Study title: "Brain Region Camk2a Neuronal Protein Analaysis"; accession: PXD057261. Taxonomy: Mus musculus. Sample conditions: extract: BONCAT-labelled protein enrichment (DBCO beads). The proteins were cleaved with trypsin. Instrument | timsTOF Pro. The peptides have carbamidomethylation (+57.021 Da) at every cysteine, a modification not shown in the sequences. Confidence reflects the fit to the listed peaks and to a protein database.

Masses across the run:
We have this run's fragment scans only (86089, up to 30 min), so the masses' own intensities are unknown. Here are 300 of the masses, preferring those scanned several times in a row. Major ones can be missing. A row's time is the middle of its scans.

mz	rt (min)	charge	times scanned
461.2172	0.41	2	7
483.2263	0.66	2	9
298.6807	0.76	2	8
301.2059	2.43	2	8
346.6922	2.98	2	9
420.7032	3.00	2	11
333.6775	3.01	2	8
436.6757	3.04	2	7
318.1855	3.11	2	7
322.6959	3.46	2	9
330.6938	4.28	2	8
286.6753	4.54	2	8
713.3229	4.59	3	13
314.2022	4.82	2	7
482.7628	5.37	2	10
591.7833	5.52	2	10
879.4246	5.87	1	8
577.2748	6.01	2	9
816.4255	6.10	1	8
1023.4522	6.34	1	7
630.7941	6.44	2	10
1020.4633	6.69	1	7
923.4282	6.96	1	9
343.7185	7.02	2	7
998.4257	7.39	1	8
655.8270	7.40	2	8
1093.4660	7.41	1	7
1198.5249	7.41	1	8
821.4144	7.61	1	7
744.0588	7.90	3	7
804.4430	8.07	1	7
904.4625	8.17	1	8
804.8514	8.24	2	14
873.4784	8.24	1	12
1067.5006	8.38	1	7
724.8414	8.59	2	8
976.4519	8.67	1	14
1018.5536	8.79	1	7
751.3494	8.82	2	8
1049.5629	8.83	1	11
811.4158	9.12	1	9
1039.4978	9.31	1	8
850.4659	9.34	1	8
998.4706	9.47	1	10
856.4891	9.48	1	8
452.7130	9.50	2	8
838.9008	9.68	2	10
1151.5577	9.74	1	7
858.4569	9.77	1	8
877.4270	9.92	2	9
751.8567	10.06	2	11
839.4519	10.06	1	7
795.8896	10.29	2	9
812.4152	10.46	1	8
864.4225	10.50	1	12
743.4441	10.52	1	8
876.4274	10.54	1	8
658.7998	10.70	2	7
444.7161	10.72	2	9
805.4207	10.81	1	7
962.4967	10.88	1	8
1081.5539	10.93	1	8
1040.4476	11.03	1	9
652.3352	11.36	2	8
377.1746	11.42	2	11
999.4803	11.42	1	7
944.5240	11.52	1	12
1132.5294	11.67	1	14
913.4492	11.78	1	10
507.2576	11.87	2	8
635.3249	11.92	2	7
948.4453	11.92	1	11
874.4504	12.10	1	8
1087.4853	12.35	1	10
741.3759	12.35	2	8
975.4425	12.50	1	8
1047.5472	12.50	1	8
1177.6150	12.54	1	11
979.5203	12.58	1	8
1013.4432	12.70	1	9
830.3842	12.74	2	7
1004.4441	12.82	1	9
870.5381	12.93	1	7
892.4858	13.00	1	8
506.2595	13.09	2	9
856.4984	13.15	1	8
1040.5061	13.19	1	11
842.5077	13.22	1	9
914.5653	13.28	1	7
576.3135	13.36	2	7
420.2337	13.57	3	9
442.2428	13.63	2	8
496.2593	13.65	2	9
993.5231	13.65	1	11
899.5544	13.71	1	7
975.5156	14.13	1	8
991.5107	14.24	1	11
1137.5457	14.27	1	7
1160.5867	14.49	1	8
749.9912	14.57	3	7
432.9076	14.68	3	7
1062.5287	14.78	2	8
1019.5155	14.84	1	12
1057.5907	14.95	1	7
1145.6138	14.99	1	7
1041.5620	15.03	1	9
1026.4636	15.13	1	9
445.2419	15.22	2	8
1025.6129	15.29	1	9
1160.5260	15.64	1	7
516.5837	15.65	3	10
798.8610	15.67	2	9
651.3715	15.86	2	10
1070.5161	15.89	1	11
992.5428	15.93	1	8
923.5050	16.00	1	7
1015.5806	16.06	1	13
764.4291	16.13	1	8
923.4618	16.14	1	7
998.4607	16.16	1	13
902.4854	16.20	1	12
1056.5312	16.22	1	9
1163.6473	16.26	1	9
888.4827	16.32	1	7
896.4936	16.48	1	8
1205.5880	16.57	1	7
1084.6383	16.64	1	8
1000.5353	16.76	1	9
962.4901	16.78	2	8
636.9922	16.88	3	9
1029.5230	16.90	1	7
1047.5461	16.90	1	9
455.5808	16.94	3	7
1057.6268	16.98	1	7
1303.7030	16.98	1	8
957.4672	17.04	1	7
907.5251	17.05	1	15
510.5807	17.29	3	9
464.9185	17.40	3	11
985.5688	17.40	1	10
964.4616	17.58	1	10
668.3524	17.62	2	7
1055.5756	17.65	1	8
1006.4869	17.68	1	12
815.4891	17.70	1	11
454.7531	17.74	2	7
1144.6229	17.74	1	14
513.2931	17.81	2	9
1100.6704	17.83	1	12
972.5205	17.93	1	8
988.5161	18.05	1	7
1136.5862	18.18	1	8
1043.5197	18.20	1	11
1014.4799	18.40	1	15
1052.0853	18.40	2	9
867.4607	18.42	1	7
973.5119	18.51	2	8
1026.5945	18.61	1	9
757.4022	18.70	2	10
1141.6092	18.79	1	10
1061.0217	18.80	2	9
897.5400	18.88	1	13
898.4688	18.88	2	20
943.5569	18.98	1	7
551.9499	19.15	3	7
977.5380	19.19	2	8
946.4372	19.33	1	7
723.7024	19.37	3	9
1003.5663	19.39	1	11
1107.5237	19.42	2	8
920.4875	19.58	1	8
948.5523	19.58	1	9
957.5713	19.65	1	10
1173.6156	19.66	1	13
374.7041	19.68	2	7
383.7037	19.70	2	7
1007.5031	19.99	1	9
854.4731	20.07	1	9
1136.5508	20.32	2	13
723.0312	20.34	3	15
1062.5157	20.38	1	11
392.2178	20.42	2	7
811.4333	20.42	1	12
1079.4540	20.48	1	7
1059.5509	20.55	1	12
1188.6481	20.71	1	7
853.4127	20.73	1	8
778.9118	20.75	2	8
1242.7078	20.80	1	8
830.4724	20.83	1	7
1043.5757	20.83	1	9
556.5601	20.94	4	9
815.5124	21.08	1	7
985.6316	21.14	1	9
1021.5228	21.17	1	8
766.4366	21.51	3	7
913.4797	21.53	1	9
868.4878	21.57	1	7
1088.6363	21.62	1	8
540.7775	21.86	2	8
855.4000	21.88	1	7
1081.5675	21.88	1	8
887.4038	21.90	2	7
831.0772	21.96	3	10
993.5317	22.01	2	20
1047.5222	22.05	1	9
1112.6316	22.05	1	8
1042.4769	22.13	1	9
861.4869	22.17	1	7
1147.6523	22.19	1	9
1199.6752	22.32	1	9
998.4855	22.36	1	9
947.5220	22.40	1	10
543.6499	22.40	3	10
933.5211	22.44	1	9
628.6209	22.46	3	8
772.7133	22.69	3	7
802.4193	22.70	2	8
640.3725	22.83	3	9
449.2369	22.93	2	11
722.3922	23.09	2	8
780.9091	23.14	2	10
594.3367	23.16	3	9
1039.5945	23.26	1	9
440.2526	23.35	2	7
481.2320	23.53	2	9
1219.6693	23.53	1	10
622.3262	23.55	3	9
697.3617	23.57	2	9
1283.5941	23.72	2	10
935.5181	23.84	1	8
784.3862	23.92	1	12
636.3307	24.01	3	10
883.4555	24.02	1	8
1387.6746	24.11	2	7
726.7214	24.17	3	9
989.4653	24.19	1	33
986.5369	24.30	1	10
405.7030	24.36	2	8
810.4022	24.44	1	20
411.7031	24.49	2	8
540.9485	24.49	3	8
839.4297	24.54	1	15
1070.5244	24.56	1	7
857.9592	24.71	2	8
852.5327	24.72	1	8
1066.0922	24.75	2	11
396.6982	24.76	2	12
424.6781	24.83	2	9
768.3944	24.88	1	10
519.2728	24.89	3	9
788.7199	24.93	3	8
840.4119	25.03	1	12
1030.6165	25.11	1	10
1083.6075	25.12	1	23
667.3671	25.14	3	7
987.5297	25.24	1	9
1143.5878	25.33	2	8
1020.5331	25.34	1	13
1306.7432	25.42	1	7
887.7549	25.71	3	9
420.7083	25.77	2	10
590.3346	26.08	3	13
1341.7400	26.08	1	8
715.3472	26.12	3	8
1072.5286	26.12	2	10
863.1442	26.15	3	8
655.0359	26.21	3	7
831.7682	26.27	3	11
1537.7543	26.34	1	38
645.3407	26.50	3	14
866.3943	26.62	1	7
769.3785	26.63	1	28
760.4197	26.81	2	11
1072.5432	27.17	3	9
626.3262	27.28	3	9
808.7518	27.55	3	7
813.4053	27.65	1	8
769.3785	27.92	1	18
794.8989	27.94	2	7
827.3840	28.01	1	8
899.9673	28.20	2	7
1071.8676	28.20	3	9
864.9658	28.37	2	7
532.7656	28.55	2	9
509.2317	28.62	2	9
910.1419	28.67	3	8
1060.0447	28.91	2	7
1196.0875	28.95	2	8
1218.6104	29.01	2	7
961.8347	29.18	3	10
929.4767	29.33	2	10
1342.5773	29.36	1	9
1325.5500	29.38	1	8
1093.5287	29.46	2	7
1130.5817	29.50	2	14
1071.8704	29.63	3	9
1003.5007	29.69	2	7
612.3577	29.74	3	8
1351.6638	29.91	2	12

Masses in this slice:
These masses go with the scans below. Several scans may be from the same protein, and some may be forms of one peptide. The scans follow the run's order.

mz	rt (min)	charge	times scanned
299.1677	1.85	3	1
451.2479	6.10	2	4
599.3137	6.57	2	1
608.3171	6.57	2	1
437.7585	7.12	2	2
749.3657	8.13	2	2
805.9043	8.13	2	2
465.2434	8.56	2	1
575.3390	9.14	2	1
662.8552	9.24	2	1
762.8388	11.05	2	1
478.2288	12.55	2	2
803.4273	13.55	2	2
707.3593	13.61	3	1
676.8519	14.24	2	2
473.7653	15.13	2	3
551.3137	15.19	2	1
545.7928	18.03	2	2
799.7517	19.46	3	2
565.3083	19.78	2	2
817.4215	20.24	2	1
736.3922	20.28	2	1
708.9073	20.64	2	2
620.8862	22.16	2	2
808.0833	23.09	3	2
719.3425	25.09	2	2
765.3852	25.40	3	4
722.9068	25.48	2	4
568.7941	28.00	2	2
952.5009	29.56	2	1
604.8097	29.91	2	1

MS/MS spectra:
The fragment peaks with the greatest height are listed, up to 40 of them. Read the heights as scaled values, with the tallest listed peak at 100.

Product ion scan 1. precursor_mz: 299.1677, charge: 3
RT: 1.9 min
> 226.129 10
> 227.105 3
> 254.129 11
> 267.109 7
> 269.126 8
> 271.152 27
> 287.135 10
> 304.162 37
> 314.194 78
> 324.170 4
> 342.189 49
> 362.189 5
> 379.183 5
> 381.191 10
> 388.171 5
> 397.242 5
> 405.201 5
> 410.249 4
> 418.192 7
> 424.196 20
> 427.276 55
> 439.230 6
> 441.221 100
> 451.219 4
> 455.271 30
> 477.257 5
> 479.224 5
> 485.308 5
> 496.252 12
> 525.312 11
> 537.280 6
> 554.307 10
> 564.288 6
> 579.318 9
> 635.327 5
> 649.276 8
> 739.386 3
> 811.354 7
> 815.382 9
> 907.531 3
Sequence: RNALHER
Confidence: almost certain
Source protein: Spectrin alpha chain, non-erythrocytic 1 (Sptan1, P16546)
Peak identities: y2 (304.162), y3 (441.221), y4 (554.307), y6 (739.386), b2 (271.152), b3 (342.189), b4 (455.271), y2-NH3 (287.135), y3-NH3 (424.196), y4-NH3 (537.280), a3 (314.194), a4 (427.276), HE internal (267.109)

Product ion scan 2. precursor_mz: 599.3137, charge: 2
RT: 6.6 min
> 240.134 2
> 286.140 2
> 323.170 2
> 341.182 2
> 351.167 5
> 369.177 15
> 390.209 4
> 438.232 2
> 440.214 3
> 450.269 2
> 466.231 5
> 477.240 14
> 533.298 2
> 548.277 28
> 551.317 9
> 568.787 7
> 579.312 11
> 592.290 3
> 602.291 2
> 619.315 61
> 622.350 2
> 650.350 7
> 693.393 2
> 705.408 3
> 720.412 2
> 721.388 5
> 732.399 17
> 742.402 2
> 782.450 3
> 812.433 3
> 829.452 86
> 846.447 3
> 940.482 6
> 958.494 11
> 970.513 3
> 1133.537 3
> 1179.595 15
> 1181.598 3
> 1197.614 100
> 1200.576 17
Sequence: [Glu->pyro-Glu]-EKEPIAASTNR
Confidence: more likely than not
Source protein: Spectrin alpha chain, non-erythrocytic 1 (Sptan1, P16546), if the peptide is right
Peak identities: y3 (390.209), y4 (477.240), y5 (548.277), y6 (619.315), y7 (732.399), y8 (829.452), y9 (958.494), b2 (240.134), b3 (369.177), b4 (466.231), b5 (579.312), b6 (650.350), b7 (721.388), y6-NH3 (602.291), y8-NH3 (812.433), y9-H2O (940.482), b3-H2O (351.167), a3 (341.182), a4 (438.232), a5 (551.317), a7 (693.393), prec (1197.614)

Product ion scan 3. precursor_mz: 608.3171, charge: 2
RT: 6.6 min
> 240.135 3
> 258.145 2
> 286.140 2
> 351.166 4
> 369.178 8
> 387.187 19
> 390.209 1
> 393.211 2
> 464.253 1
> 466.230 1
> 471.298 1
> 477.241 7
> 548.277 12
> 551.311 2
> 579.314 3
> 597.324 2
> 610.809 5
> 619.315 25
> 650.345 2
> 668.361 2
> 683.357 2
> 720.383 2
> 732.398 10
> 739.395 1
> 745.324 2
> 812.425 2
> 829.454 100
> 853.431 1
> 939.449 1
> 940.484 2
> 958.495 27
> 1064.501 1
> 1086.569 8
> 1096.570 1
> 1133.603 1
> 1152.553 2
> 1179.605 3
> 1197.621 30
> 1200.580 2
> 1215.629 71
Sequence: EKEPIAASTNR
Confidence: almost certain
Source protein: Spectrin alpha chain, non-erythrocytic 1 (Sptan1, P16546)
Peak identities: y3 (390.209), y4 (477.241), y5 (548.277), y6 (619.315), y7 (732.398), y8 (829.454), y9 (958.495), b2 (258.145), b3 (387.187), b5 (597.324), b6 (668.361), b7 (739.395), y8-NH3 (812.425), y9-H2O (940.484), b2-H2O (240.135), b3-H2O (369.178), b4-H2O (466.230), b5-H2O (579.314), b6-H2O (650.345), prec (1215.629)

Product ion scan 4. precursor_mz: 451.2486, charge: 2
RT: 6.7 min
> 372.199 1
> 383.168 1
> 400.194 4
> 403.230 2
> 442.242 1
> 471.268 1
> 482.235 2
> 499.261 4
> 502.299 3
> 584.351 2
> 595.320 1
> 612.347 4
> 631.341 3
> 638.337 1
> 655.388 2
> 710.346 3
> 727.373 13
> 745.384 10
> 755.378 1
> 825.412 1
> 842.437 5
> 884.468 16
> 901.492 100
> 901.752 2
Sequence: RNEVLDR
Confidence: almost certain
Source protein: Spectrin alpha chain, non-erythrocytic 1 (Sptan1, P16546)
Peak identities: y3 (403.230), y4 (502.299), y5 (631.341), y6 (745.384), b3 (400.194), b4 (499.261), b5 (612.347), b6 (727.373), b3-NH3 (383.168), b4-NH3 (482.235), b5-NH3 (595.320), b6-NH3 (710.346), a3 (372.199), a4 (471.268), a5 (584.351), prec-H2O++ (442.242)

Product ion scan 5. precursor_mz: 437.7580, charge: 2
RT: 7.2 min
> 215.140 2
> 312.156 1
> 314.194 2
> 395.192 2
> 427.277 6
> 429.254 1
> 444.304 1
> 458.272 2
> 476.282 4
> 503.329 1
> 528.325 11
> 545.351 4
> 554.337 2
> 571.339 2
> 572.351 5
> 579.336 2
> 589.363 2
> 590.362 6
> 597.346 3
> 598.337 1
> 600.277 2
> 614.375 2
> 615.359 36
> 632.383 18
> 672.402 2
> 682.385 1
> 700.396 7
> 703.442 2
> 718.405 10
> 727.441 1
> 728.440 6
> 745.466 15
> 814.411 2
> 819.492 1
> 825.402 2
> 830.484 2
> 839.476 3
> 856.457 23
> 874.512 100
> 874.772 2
Sequence: ELSTLRR
Confidence: almost certain
Source protein: Spectrin alpha chain, non-erythrocytic 1 (Sptan1, P16546) (or a close relative)
Peak identities: y3 (444.304), y4 (545.351), y5 (632.383), y6 (745.466), b6 (700.396), y2-NH3 (314.194), y3-NH3 (427.277), y4-NH3 (528.325), y5-H2O (614.375), y5-NH3 (615.359), y6-NH3 (728.440), b3-H2O (312.156), b6-H2O (682.385), a2 (215.140), a6 (672.402), prec (874.512), STLR internal (458.272)

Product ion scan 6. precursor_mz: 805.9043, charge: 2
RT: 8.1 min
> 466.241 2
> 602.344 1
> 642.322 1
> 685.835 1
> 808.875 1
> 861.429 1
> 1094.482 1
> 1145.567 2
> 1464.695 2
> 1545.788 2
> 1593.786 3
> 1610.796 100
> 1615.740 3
Sequence: IQSHPESAEDLKEK
Confidence: about even
Source protein: Spectrin alpha chain, non-erythrocytic 1 (Sptan1, P16546), if the peptide is right
Peak identities: y10 (1145.567), b4 (466.241), b10 (1094.482), b13 (1464.695), prec (1610.796)

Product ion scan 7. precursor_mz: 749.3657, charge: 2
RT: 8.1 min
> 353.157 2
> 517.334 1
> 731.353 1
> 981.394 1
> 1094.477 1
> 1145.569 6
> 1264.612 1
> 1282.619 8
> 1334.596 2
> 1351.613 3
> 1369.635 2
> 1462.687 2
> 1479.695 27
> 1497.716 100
Sequence: QSHPESAEDLKEK
Confidence: almost certain
Source protein: Spectrin alpha chain, non-erythrocytic 1 (Sptan1, P16546)
Peak identities: y4 (517.334), y10 (1145.569), y11 (1282.619), b3 (353.157), b9 (981.394), b10 (1094.477), b12 (1351.613), y11-H2O (1264.612), b12-NH3 (1334.596), prec (1497.716)

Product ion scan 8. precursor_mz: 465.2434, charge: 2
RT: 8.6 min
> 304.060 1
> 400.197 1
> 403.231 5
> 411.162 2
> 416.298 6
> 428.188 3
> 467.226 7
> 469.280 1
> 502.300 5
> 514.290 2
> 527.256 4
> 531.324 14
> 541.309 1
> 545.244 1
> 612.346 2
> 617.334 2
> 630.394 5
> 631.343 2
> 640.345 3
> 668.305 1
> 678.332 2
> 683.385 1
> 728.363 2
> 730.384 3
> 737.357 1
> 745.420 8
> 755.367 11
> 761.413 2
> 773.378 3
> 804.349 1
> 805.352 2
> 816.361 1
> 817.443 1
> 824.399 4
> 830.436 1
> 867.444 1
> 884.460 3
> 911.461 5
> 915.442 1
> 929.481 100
Against scan 4, this peptide measures about 27.99 Da heavier. Shared peaks include scan 4's y3, y4 and y5. Shifted by that mass: that scan's b3 to 428.188, b4 to 527.256, b5 to 640.345, b6 to 755.367.
Sequence: [Formyl]-RNEVLDR
Confidence: more likely than not
Source protein: Spectrin alpha chain, non-erythrocytic 1 (Sptan1, P16546), if the peptide is right
Peak identities: y3 (403.231), y4 (502.300), y5 (631.343), b3 (428.188), b4 (527.256), b5 (640.345), b6 (755.367), y6-NH3 (728.363), b3-NH3 (411.162), b6-H2O (737.357), a3 (400.197), a5 (612.346), prec (929.481)

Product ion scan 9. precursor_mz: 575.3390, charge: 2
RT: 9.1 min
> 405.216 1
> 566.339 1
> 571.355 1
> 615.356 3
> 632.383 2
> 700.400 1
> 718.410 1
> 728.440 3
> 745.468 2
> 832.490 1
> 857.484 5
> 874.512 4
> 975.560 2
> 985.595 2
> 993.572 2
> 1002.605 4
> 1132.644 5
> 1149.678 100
Against scan 5, the neutral mass is about 275.16 Da heavier. Recurring here: scan 5's y5 and y6. Moved by the same mass: scan 5's b6 to 975.560 (b8 here).
Sequence: FKELSTLRR
Confidence: almost certain
Source protein: Spectrin alpha chain, non-erythrocytic 1 (Sptan1, P16546)
Peak identities: y5 (632.383), y6 (745.468), y7 (874.512), y8 (1002.605), b3 (405.216), b8 (975.560), y5-NH3 (615.356), y6-NH3 (728.440), y7-NH3 (857.484), prec-H2O++ (566.339), prec (1149.678)

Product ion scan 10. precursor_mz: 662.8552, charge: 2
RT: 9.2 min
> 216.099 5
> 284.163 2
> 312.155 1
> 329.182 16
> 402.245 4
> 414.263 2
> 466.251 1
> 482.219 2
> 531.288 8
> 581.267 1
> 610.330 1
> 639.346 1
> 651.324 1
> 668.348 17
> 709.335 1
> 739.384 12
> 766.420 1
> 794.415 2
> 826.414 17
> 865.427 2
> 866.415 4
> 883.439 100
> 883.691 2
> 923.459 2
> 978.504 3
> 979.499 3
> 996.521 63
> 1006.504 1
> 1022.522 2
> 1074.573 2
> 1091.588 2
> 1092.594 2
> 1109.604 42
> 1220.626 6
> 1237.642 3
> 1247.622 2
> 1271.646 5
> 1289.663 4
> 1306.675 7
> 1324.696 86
Sequence: SQLLGSAHEVQR
Confidence: almost certain
Source protein: Spectrin alpha chain, non-erythrocytic 1 (Sptan1, P16546)
Peak identities: y3 (402.245), y4 (531.288), y5 (668.348), y6 (739.384), y7 (826.414), y8 (883.439), y9 (996.521), y10 (1109.604), b2 (216.099), b3 (329.182), b8 (794.415), b9 (923.459), b10 (1022.522), y5-NH3 (651.324), y8-H2O (865.427), y8-NH3 (866.415), y9-H2O (978.504), y9-NH3 (979.499), y10-H2O (1091.588), y11-NH3 (1220.626), y11-H2O++ (610.330), b3-NH3 (312.155), b7-H2O (639.346), a8 (766.420), prec (1324.696), y10-H2O isotope (1092.594)

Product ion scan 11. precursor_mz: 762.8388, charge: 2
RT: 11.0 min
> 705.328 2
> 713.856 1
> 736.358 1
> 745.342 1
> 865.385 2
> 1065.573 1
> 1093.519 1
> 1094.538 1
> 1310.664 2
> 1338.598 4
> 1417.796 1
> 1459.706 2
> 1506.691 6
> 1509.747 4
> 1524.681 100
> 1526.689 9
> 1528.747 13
Sequence: DADETKEW[Dioxidation]IEEK
Confidence: less likely
Source protein: Spectrin alpha chain, non-erythrocytic 1 (Sptan1, P16546), if the peptide is right
Peak identities: y5 (736.358), y6 (865.385), y8 (1094.538), y10 (1338.598), y11++ (705.328), prec (1524.681)

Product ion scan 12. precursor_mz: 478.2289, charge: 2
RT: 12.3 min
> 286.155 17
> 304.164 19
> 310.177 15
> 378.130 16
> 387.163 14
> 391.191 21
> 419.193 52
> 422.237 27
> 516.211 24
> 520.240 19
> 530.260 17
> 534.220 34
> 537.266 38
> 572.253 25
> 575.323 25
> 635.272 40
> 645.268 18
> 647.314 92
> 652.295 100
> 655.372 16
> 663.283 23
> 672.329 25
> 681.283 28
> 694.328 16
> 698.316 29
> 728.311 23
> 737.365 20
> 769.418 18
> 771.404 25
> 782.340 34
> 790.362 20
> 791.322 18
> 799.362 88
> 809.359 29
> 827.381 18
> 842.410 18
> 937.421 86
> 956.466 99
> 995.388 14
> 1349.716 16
Sequence: [Formyl]-KFDDFQK
Confidence: highly likely
Source protein: Spectrin alpha chain, non-erythrocytic 1 (Sptan1, P16546)
Peak identities: y3 (422.237), y4 (537.266), y5 (652.295), y6 (799.362), b2 (304.164), b3 (419.193), b4 (534.220), b5 (681.283), y4-NH3 (520.240), y5-NH3 (635.272), y6-NH3 (782.340), b2-H2O (286.155), b4-H2O (516.211), b5-H2O (663.283), FDD internal (378.130)

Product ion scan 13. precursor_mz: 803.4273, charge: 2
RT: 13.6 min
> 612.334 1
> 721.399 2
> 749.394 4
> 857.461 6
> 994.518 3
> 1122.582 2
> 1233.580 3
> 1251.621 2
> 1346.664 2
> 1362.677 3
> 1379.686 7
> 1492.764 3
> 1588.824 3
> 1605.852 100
Sequence: LIQEQHPEEELIK
Confidence: almost certain
Source protein: Spectrin alpha chain, non-erythrocytic 1 (Sptan1, P16546)
Peak identities: y7 (857.461), y8 (994.518), y9 (1122.582), y10 (1251.621), y11 (1379.686), y12 (1492.764), b5 (612.334), b6 (749.394), b10 (1233.580), b11 (1346.664), a6 (721.399), prec (1605.852)

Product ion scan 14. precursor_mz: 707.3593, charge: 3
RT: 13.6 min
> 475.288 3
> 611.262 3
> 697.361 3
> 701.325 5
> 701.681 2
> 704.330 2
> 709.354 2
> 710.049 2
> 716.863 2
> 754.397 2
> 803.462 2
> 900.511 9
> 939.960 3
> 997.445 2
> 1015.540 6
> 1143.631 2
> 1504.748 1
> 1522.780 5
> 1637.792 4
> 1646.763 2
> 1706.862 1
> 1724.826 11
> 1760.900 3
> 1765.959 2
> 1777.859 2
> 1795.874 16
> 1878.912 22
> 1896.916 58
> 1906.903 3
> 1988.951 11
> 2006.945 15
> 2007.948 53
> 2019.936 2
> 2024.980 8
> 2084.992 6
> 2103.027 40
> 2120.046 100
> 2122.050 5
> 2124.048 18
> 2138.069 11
Sequence: no peptide assigned

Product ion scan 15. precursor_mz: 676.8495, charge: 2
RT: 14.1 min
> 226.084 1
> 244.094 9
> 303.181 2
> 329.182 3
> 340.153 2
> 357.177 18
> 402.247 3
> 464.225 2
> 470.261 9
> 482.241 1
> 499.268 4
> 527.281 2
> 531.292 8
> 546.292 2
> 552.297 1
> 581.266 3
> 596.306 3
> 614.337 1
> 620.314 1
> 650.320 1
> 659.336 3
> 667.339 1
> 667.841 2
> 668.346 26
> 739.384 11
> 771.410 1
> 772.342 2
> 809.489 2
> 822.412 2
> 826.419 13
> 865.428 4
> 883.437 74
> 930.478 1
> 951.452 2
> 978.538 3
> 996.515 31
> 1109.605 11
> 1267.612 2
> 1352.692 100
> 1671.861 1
Relative to scan 10, this peptide measures about 27.99 Da heavier. The peaks in common include scan 10's y3, y4, y5, y6, y7, y8, y9 and y10. Moved by the same mass: scan 10's b2 to 244.094, b3 to 357.177, b8 to 822.412, b9 to 951.452.
Sequence: [Formyl]-SQLLGSAHEVQR
Confidence: more likely than not
Next best: S[Formyl]QLLGSAHEVQR [less likely]
These differ only in where the modification sits.
Source protein: Spectrin alpha chain, non-erythrocytic 1 (Sptan1, P16546)
Peak identities (first sequence): y2 (303.181), y3 (402.247), y4 (531.292), y5 (668.346), y6 (739.384), y7 (826.419), y8 (883.437), y9 (996.515), y10 (1109.605), b2 (244.094), b3 (357.177), b4 (470.261), b5 (527.281), b8 (822.412), b9 (951.452), y8-H2O (865.428), b2-H2O (226.084), b3-NH3 (340.153), b6-H2O (596.306), b7-H2O (667.339), a3 (329.182), prec-H2O++ (667.841), prec (1352.692)

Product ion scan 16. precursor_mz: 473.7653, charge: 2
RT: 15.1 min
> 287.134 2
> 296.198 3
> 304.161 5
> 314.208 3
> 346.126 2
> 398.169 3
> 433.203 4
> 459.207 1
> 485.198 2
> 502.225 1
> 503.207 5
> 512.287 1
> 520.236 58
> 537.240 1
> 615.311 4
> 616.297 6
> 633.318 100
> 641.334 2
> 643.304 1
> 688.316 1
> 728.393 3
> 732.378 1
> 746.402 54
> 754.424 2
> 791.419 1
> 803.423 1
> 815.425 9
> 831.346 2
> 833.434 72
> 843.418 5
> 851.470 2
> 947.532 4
Sequence: LSILSEER
Confidence: almost certain
Source protein: Spectrin alpha chain, non-erythrocytic 1 (Sptan1, P16546)
Peak identities: y2 (304.161), y3 (433.203), y4 (520.236), y5 (633.318), y6 (746.402), y7 (833.434), b3 (314.208), y2-NH3 (287.134), y4-H2O (502.225), y4-NH3 (503.207), y5-H2O (615.311), y5-NH3 (616.297), y6-H2O (728.393), y7-H2O (815.425), b3-H2O (296.198), SEE internal (346.126), LSEE internal (459.207)

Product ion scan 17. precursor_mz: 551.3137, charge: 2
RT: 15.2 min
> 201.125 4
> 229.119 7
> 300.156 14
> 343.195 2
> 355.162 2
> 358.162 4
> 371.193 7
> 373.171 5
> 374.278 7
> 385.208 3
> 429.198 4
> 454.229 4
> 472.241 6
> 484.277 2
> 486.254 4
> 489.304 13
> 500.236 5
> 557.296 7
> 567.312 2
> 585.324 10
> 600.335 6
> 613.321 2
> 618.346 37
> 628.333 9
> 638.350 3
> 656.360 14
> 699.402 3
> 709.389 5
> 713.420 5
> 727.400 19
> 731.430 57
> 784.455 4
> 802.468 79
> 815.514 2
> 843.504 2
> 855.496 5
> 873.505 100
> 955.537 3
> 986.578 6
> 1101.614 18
Sequence: DLAALEDKVK
Confidence: almost certain
Source protein: Spectrin alpha chain, non-erythrocytic 1 (Sptan1, P16546)
Peak identities: y3 (374.278), y4 (489.304), y5 (618.346), y6 (731.430), y7 (802.468), y8 (873.505), b2 (229.119), b3 (300.156), b4 (371.193), b5 (484.277), b6 (613.321), y5-H2O (600.335), y6-H2O (713.420), y7-H2O (784.455), y8-H2O (855.496), a2 (201.125), a4 (343.195), a6 (585.324), prec (1101.614), EDK-H2O internal (355.162), LED internal (358.162), EDK internal (373.171), AALE internal (385.208), ALED internal (429.198), EDKV internal (472.241), LEDK internal (486.254)

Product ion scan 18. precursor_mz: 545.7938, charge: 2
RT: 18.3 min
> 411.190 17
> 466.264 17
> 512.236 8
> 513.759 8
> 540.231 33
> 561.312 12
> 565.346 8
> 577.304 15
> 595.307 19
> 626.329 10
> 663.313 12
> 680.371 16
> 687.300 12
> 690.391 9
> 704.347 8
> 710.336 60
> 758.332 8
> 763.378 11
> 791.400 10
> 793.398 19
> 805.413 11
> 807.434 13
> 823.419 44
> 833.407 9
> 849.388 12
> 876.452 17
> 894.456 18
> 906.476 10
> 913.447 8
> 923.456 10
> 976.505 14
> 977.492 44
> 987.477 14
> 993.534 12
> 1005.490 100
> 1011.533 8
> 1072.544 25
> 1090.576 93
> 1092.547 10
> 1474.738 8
Sequence: IT[Dehydrated]ALDEFATK
Confidence: highly likely
Source protein: Spectrin alpha chain, non-erythrocytic 1 (Sptan1, P16546)
Peak identities: y4 (466.264), y5 (595.307), y6 (710.336), y7 (823.419), y8 (894.456), y9 (977.492), y7-H2O (805.413), y8-H2O (876.452), prec (1090.576)

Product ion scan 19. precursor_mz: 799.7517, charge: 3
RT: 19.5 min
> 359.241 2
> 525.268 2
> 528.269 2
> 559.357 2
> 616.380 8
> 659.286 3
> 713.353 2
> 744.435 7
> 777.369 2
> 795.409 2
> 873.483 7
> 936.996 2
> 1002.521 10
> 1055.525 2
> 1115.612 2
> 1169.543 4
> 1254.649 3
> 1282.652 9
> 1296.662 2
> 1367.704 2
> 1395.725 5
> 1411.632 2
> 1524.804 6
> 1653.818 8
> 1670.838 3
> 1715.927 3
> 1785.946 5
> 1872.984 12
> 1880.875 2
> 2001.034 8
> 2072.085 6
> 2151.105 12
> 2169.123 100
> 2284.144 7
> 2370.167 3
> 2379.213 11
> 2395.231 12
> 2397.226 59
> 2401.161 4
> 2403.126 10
Sequence: LDPAQSASRENLLEEQGSIALR
Confidence: almost certain
Source protein: Spectrin alpha chain, non-erythrocytic 1 (Sptan1, P16546)
Peak identities: y3 (359.241), y5 (559.357), y6 (616.380), y7 (744.435), y8 (873.483), y9 (1002.521), y10 (1115.612), y16 (1785.946), y17 (1872.984), y17++ (936.996), y18 (2001.034), y19 (2072.085), y20 (2169.123), y21 (2284.144), b5 (525.268), b10 (1055.525), b10++ (528.269), b11 (1169.543), b12 (1282.652), b13 (1395.725), b15 (1653.818), y20-H2O (2151.105), a12 (1254.649)

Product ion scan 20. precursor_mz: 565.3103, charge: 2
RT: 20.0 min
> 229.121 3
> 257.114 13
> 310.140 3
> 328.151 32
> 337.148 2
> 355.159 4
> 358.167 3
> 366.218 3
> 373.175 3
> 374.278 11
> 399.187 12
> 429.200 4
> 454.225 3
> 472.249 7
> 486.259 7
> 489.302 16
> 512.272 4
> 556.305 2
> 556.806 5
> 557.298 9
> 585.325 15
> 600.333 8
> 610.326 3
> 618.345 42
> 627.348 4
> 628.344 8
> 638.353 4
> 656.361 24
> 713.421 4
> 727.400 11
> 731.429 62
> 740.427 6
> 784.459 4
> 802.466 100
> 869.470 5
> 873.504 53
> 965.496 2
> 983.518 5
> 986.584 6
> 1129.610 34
Relative to scan 17, the neutral mass is about 27.99 Da heavier. The peaks in common include that scan's y3, y4, y5, y6, y7 and y8. Shifted by that mass: scan 17's b2 to 257.114, b3 to 328.151, b4 to 399.187, b5 to 512.272.
Sequence: [Formyl]-DLAALEDKVK
Confidence: highly likely
Source protein: Spectrin alpha chain, non-erythrocytic 1 (Sptan1, P16546)
Peak identities: y3 (374.278), y4 (489.302), y5 (618.345), y6 (731.429), y6++ (366.218), y7 (802.466), y8 (873.504), y9 (986.584), b2 (257.114), b3 (328.151), b4 (399.187), b5 (512.272), y5-H2O (600.333), y6-H2O (713.421), y7-H2O (784.459), b3-H2O (310.140), b9-H2O (965.496), a2 (229.121), prec-H2O++ (556.305), prec (1129.610), ALED internal (429.200), LEDK internal (486.259)

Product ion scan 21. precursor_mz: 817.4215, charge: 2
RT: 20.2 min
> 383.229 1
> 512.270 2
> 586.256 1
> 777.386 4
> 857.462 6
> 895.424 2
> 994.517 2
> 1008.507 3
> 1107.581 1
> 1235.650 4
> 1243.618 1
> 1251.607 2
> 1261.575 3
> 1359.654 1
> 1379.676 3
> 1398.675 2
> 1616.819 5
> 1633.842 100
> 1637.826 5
Against scan 13, the neutral mass is about 27.99 Da heavier. Shared peaks include that scan's y7, y8, y10 and y11. Moved by the same mass: that scan's b6 to 777.386, b10 to 1261.575.
Sequence: [Formyl]-LIQEQHPEEELIK
Confidence: highly likely
Source protein: Spectrin alpha chain, non-erythrocytic 1 (Sptan1, P16546)
Peak identities: y7 (857.462), y8 (994.517), y10 (1251.607), y11 (1379.676), b3 (383.229), b4 (512.270), b6 (777.386), b10 (1261.575), prec (1633.842)

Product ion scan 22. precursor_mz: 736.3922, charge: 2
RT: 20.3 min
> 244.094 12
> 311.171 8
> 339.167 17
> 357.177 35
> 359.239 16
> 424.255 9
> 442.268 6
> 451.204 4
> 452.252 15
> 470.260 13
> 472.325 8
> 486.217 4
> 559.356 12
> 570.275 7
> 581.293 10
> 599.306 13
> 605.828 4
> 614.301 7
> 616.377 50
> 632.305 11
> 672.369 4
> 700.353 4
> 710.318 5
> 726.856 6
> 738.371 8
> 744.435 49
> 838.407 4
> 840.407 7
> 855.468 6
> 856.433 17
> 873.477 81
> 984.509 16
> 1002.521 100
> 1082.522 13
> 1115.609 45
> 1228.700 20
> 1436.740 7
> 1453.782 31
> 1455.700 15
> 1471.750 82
Against scan 19, this peptide measures about 925.46 Da lighter. The peaks in common include scan 19's y3, y5, y6, y7, y8, y9 and y10. Moved by the same mass: that scan's b13 to 470.260 (b4 here).
Sequence: ENLLEEQGSIALR
Confidence: almost certain
Source protein: Spectrin alpha chain, non-erythrocytic 1 (Sptan1, P16546)
Peak identities: y3 (359.239), y4 (472.325), y5 (559.356), y6 (616.377), y7 (744.435), y8 (873.477), y9 (1002.521), y10 (1115.609), y11 (1228.700), b2 (244.094), b3 (357.177), b4 (470.260), b5 (599.306), y8-H2O (855.468), y9-H2O (984.509), b3-H2O (339.167), b4-H2O (452.252), b5-H2O (581.293), a4 (442.268)

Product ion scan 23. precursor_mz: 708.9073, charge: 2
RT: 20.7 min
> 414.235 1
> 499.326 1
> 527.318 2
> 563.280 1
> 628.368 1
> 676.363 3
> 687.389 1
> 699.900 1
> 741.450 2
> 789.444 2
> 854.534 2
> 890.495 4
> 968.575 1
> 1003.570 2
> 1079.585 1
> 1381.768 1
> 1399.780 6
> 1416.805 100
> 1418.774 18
Sequence: KGDILTLLNSTNK
Confidence: highly likely
Source protein: Spectrin alpha chain, non-erythrocytic 1 (Sptan1, P16546)
Peak identities: y5 (563.280), y6 (676.363), y7 (789.444), y8 (890.495), y9 (1003.570), b4 (414.235), b5 (527.318), b6 (628.368), b7 (741.450), b8 (854.534), b9 (968.575), a5 (499.326), prec-H2O++ (699.900), prec (1416.805)

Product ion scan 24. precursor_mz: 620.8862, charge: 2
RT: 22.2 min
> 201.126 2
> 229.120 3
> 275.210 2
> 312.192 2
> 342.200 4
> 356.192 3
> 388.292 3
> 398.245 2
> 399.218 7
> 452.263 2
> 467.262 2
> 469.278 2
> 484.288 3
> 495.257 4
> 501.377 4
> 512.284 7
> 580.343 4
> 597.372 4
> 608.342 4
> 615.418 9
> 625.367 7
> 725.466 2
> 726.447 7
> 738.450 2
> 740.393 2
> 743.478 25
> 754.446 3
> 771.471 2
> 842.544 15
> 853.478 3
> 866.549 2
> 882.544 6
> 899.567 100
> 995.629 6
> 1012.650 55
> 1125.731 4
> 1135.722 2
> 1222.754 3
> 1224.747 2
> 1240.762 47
Sequence: DLIGVQNLLKK
Confidence: almost certain
Source protein: Spectrin alpha chain, non-erythrocytic 1 (Sptan1, P16546)
Peak identities: y2 (275.210), y3 (388.292), y4 (501.377), y5 (615.418), y6 (743.478), y7 (842.544), y8 (899.567), y9 (1012.650), y10 (1125.731), b2 (229.120), b3 (342.200), b7 (740.393), b8 (853.478), y6-NH3 (726.447), y8-NH3 (882.544), y9-NH3 (995.629), b6-H2O (608.342), a2 (201.126), prec (1240.762), QNL internal (356.192), QNLL internal (469.278)

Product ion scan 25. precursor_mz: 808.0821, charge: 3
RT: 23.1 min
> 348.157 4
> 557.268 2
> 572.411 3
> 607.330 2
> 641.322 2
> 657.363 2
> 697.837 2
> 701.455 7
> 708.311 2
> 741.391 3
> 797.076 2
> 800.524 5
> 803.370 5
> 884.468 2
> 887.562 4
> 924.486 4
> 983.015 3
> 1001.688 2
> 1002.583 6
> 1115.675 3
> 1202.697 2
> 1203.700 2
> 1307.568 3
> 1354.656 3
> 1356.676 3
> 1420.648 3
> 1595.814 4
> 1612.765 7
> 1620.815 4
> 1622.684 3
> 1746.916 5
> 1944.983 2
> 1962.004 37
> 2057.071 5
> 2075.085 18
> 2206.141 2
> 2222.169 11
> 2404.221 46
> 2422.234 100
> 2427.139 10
Sequence: EAFLNTEDKGDSLDSVEALIKK
Confidence: almost certain
Source protein: Spectrin alpha chain, non-erythrocytic 1 (Sptan1, P16546)
Peak identities: y5 (572.411), y6 (701.455), y7 (800.524), y8 (887.562), y9 (1002.583), y10 (1115.675), y11 (1202.697), y16 (1746.916), y17++ (924.486), y18 (1962.004), y19 (2075.085), y20 (2222.169), y20+++ (741.391), b3 (348.157), b12 (1307.568), b13 (1420.648), y18-NH3 (1944.983), y19-H2O (2057.071), b5-H2O (557.268), prec (2422.234), y11 isotope (1203.700)

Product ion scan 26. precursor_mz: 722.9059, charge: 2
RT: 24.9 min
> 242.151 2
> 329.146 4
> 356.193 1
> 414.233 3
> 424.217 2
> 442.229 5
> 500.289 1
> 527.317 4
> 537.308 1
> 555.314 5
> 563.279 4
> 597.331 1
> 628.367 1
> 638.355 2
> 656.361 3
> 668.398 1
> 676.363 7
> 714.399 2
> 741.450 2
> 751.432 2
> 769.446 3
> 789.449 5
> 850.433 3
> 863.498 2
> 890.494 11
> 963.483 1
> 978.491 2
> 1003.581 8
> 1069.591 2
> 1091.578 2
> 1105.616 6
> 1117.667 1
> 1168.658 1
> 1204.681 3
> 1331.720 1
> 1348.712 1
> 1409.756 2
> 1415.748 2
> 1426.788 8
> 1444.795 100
Compared with scan 23, this peptide measures about 28.00 Da heavier. Shared peaks include scan 23's y5, y6, y7, y8 and y9. Moved by the same mass: that scan's b4 to 442.229, b5 to 555.314, b6 to 656.361, b7 to 769.446.
Sequence: [Formyl]-KGDILTLLNSTNK
Confidence: about even
Next best: K[Formyl]GDILTLLNSTNK [less likely]
These differ only in where the modification sits.
Source protein: Spectrin alpha chain, non-erythrocytic 1 (Sptan1, P16546), if the peptide is right
Peak identities (first sequence): y5 (563.279), y6 (676.363), y7 (789.449), y8 (890.494), y9 (1003.581), b3 (329.146), b4 (442.229), b5 (555.314), b6 (656.361), b7 (769.446), b4-H2O (424.217), b5-H2O (537.308), b6-H2O (638.355), b7-H2O (751.432), a4 (414.233), a5 (527.317), a6 (628.367), a7 (741.450), prec (1444.795)

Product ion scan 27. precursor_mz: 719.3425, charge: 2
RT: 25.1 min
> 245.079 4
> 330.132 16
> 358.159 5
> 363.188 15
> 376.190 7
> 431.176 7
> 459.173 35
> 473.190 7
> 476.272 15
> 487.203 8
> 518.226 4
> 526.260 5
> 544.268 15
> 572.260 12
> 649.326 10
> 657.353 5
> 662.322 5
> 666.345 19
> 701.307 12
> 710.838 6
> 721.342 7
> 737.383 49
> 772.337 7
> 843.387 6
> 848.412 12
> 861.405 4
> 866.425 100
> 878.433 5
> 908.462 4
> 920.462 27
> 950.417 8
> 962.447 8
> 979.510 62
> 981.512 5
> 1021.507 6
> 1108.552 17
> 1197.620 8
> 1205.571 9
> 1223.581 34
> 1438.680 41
Sequence: DVDEIEAW[Trp->Kynurenin]ISEK
Confidence: highly likely
Source protein: Spectrin alpha chain, non-erythrocytic 1 (Sptan1, P16546)
Peak identities: y3 (363.188), y4 (476.272), y5 (666.345), y6 (737.383), y7 (866.425), y8 (979.510), y9 (1108.552), y10 (1223.581), b3 (330.132), b4 (459.173), b5 (572.260), b7 (772.337), y5-NH3 (649.326), y7-H2O (848.412), y10-H2O (1205.571), a4 (431.176), DE internal (245.079), DEI internal (358.159), DEIE internal (487.203)

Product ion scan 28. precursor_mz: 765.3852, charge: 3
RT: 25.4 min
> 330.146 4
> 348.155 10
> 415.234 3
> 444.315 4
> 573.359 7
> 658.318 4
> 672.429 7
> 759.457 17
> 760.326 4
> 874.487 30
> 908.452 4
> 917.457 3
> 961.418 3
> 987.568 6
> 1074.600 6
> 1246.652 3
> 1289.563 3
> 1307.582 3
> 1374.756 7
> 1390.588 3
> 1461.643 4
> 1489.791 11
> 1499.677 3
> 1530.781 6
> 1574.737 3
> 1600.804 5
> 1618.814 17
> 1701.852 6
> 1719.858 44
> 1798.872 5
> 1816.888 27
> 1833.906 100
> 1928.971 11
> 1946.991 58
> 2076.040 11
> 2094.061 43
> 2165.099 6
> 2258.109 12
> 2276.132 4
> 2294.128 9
Against scan 25, this peptide measures about 128.09 Da lighter. Recurring here: that scan's b3 and b12. Shifted by that mass: scan 25's y5 to 444.315 (y4 here), y6 to 573.359 (y5 here), y7 to 672.429 (y6 here), y8 to 759.457 (y7 here), y9 to 874.487 (y8 here).
Sequence: EAFLNTEDKGDSLDSVEALIK
Confidence: almost certain
Source protein: Spectrin alpha chain, non-erythrocytic 1 (Sptan1, P16546)
Peak identities: y4 (444.315), y5 (573.359), y6 (672.429), y7 (759.457), y8 (874.487), y9 (987.568), y10 (1074.600), y12 (1246.652), y13 (1374.756), y14 (1489.791), y15 (1618.814), y16 (1719.858), y17 (1833.906), y17++ (917.457), y18 (1946.991), y19 (2094.061), y20 (2165.099), b3 (348.155), b12 (1307.582), y15-H2O (1600.804), y16-H2O (1701.852), y17-NH3 (1816.888), y17-H2O++ (908.452), y18-H2O (1928.971), y19-H2O (2076.040), b3-H2O (330.146), b6-H2O (658.318), b12-H2O (1289.563), prec (2294.128)

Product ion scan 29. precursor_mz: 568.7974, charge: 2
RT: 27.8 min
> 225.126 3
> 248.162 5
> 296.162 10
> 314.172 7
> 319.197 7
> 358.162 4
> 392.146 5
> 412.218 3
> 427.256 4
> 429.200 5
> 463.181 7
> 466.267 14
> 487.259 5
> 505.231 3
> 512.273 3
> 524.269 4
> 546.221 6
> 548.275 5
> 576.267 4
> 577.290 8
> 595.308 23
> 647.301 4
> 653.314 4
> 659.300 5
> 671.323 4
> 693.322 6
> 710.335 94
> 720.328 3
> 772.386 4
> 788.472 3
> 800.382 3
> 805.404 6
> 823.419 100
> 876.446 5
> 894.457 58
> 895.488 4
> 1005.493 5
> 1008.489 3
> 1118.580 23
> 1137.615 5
Against scan 18, this peptide measures about 46.01 Da heavier. Recurring here: scan 18's y4, y5, y6, y7 and y8.
Sequence: [Formyl]-ITALDEFATK
Confidence: more likely than not
Next best: IT[Formyl]ALDEFATK [less likely]
These differ only in where the modification sits.
Source protein: Spectrin alpha chain, non-erythrocytic 1 (Sptan1, P16546)
Peak identities (first sequence): y2 (248.162), y3 (319.197), y4 (466.267), y5 (595.308), y6 (710.335), y7 (823.419), y7++ (412.218), y8 (894.457), b3 (314.172), b4 (427.256), b6 (671.323), y7-H2O (805.404), y8-H2O (876.446), b2-H2O (225.126), b3-H2O (296.162), b5-H2O (524.269), b6-H2O (653.314), b7-H2O (800.382), LDE internal (358.162), DEF internal (392.146), ALDE internal (429.200), DEFA internal (463.181), LDEF internal (505.231)

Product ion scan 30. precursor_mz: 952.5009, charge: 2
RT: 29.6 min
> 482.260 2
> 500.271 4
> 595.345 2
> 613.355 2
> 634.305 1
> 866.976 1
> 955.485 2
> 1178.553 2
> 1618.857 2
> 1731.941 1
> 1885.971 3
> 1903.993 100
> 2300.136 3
Sequence: GDILTLLNSTNKDWWK
Confidence: highly likely
Source protein: Spectrin alpha chain, non-erythrocytic 1 (Sptan1, P16546)
Peak identities: y9 (1178.553), y13 (1618.857), y14 (1731.941), b5 (500.271), b6 (613.355), b5-H2O (482.260), b6-H2O (595.345), prec (1903.993)

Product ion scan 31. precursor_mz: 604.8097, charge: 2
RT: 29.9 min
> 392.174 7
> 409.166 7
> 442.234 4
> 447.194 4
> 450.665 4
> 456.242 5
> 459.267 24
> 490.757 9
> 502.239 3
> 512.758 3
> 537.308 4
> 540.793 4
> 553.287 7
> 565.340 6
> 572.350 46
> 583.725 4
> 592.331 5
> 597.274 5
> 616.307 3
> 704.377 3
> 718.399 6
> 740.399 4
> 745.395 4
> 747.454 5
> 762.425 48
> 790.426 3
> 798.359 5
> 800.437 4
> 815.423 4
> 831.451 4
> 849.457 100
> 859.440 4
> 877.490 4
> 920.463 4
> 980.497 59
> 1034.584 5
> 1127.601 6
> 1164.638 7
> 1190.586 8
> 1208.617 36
Sequence: DLMSW[Trp->Kynurenin]INGIR
Confidence: highly likely
Source protein: Spectrin alpha chain, non-erythrocytic 1 (Sptan1, P16546)
Peak identities: y4 (459.267), y5 (572.350), y6 (762.425), y7 (849.457), y8 (980.497), y8++ (490.757), b4 (447.194), y6-NH3 (745.395), y7-H2O (831.451)

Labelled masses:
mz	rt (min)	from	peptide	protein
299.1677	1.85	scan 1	RNALHER	Sptan1
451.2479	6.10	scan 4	RNEVLDR	Sptan1
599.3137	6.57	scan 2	[Glu->pyro-Glu]-EKEPIAASTNR (uncertain)	Sptan1, if the peptide is right
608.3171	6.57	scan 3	EKEPIAASTNR	Sptan1
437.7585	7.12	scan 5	ELSTLRR	Sptan1 (or a close relative)
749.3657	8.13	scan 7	QSHPESAEDLKEK	Sptan1
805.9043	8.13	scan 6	IQSHPESAEDLKEK (uncertain)	Sptan1, if the peptide is right
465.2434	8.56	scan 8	[Formyl]-RNEVLDR (uncertain)	Sptan1, if the peptide is right
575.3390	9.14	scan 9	FKELSTLRR	Sptan1
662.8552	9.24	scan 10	SQLLGSAHEVQR	Sptan1
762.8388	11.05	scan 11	DADETKEW[Dioxidation]IEEK (only a guess)	Sptan1, if the peptide is right
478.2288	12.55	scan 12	[Formyl]-KFDDFQK	Sptan1
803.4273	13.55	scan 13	LIQEQHPEEELIK	Sptan1
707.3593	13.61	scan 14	unknown	-
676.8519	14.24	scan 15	[Formyl]-SQLLGSAHEVQR (site uncertain)	Sptan1
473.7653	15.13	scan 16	LSILSEER	Sptan1
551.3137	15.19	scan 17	DLAALEDKVK	Sptan1
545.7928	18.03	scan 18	IT[Dehydrated]ALDEFATK	Sptan1
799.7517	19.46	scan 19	LDPAQSASRENLLEEQGSIALR	Sptan1
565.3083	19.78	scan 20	[Formyl]-DLAALEDKVK	Sptan1
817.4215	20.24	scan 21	[Formyl]-LIQEQHPEEELIK	Sptan1
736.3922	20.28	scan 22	ENLLEEQGSIALR	Sptan1
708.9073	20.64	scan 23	KGDILTLLNSTNK	Sptan1
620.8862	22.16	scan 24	DLIGVQNLLKK	Sptan1
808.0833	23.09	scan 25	EAFLNTEDKGDSLDSVEALIKK	Sptan1
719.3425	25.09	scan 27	DVDEIEAW[Trp->Kynurenin]ISEK	Sptan1
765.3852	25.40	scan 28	EAFLNTEDKGDSLDSVEALIK	Sptan1
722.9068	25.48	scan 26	[Formyl]-KGDILTLLNSTNK (uncertain)	Sptan1, if the peptide is right
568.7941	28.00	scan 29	[Formyl]-ITALDEFATK (site uncertain)	Sptan1
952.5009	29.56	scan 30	GDILTLLNSTNKDWWK	Sptan1
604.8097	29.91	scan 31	DLMSW[Trp->Kynurenin]INGIR	Sptan1

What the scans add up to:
- Scans 1, 3, 4, 5, 7, 9, 10, 12, 13, 15, 16, 17, 18, 19, 20, 21, 22, 23, 24, 25, 27, 28, 29, 30 and 31: 21 peptides of Spectrin alpha chain, non-erythrocytic 1 (Sptan1, P16546). These scans cover residues 29-37, 215-227, 303-312, 442-449, 523-532, 555-561, 802-812, 815-825, 990-1006, 1024-1045, 1132-1138, 1226-1237, 1301-1313, 1350-1359, 1465-1486, 1526-1532 and 1559-1570 of its 2472 residues. 1 of the peptides could also come from a close relative. Scans 2, 6, 8, 11 and 26 may belong here too.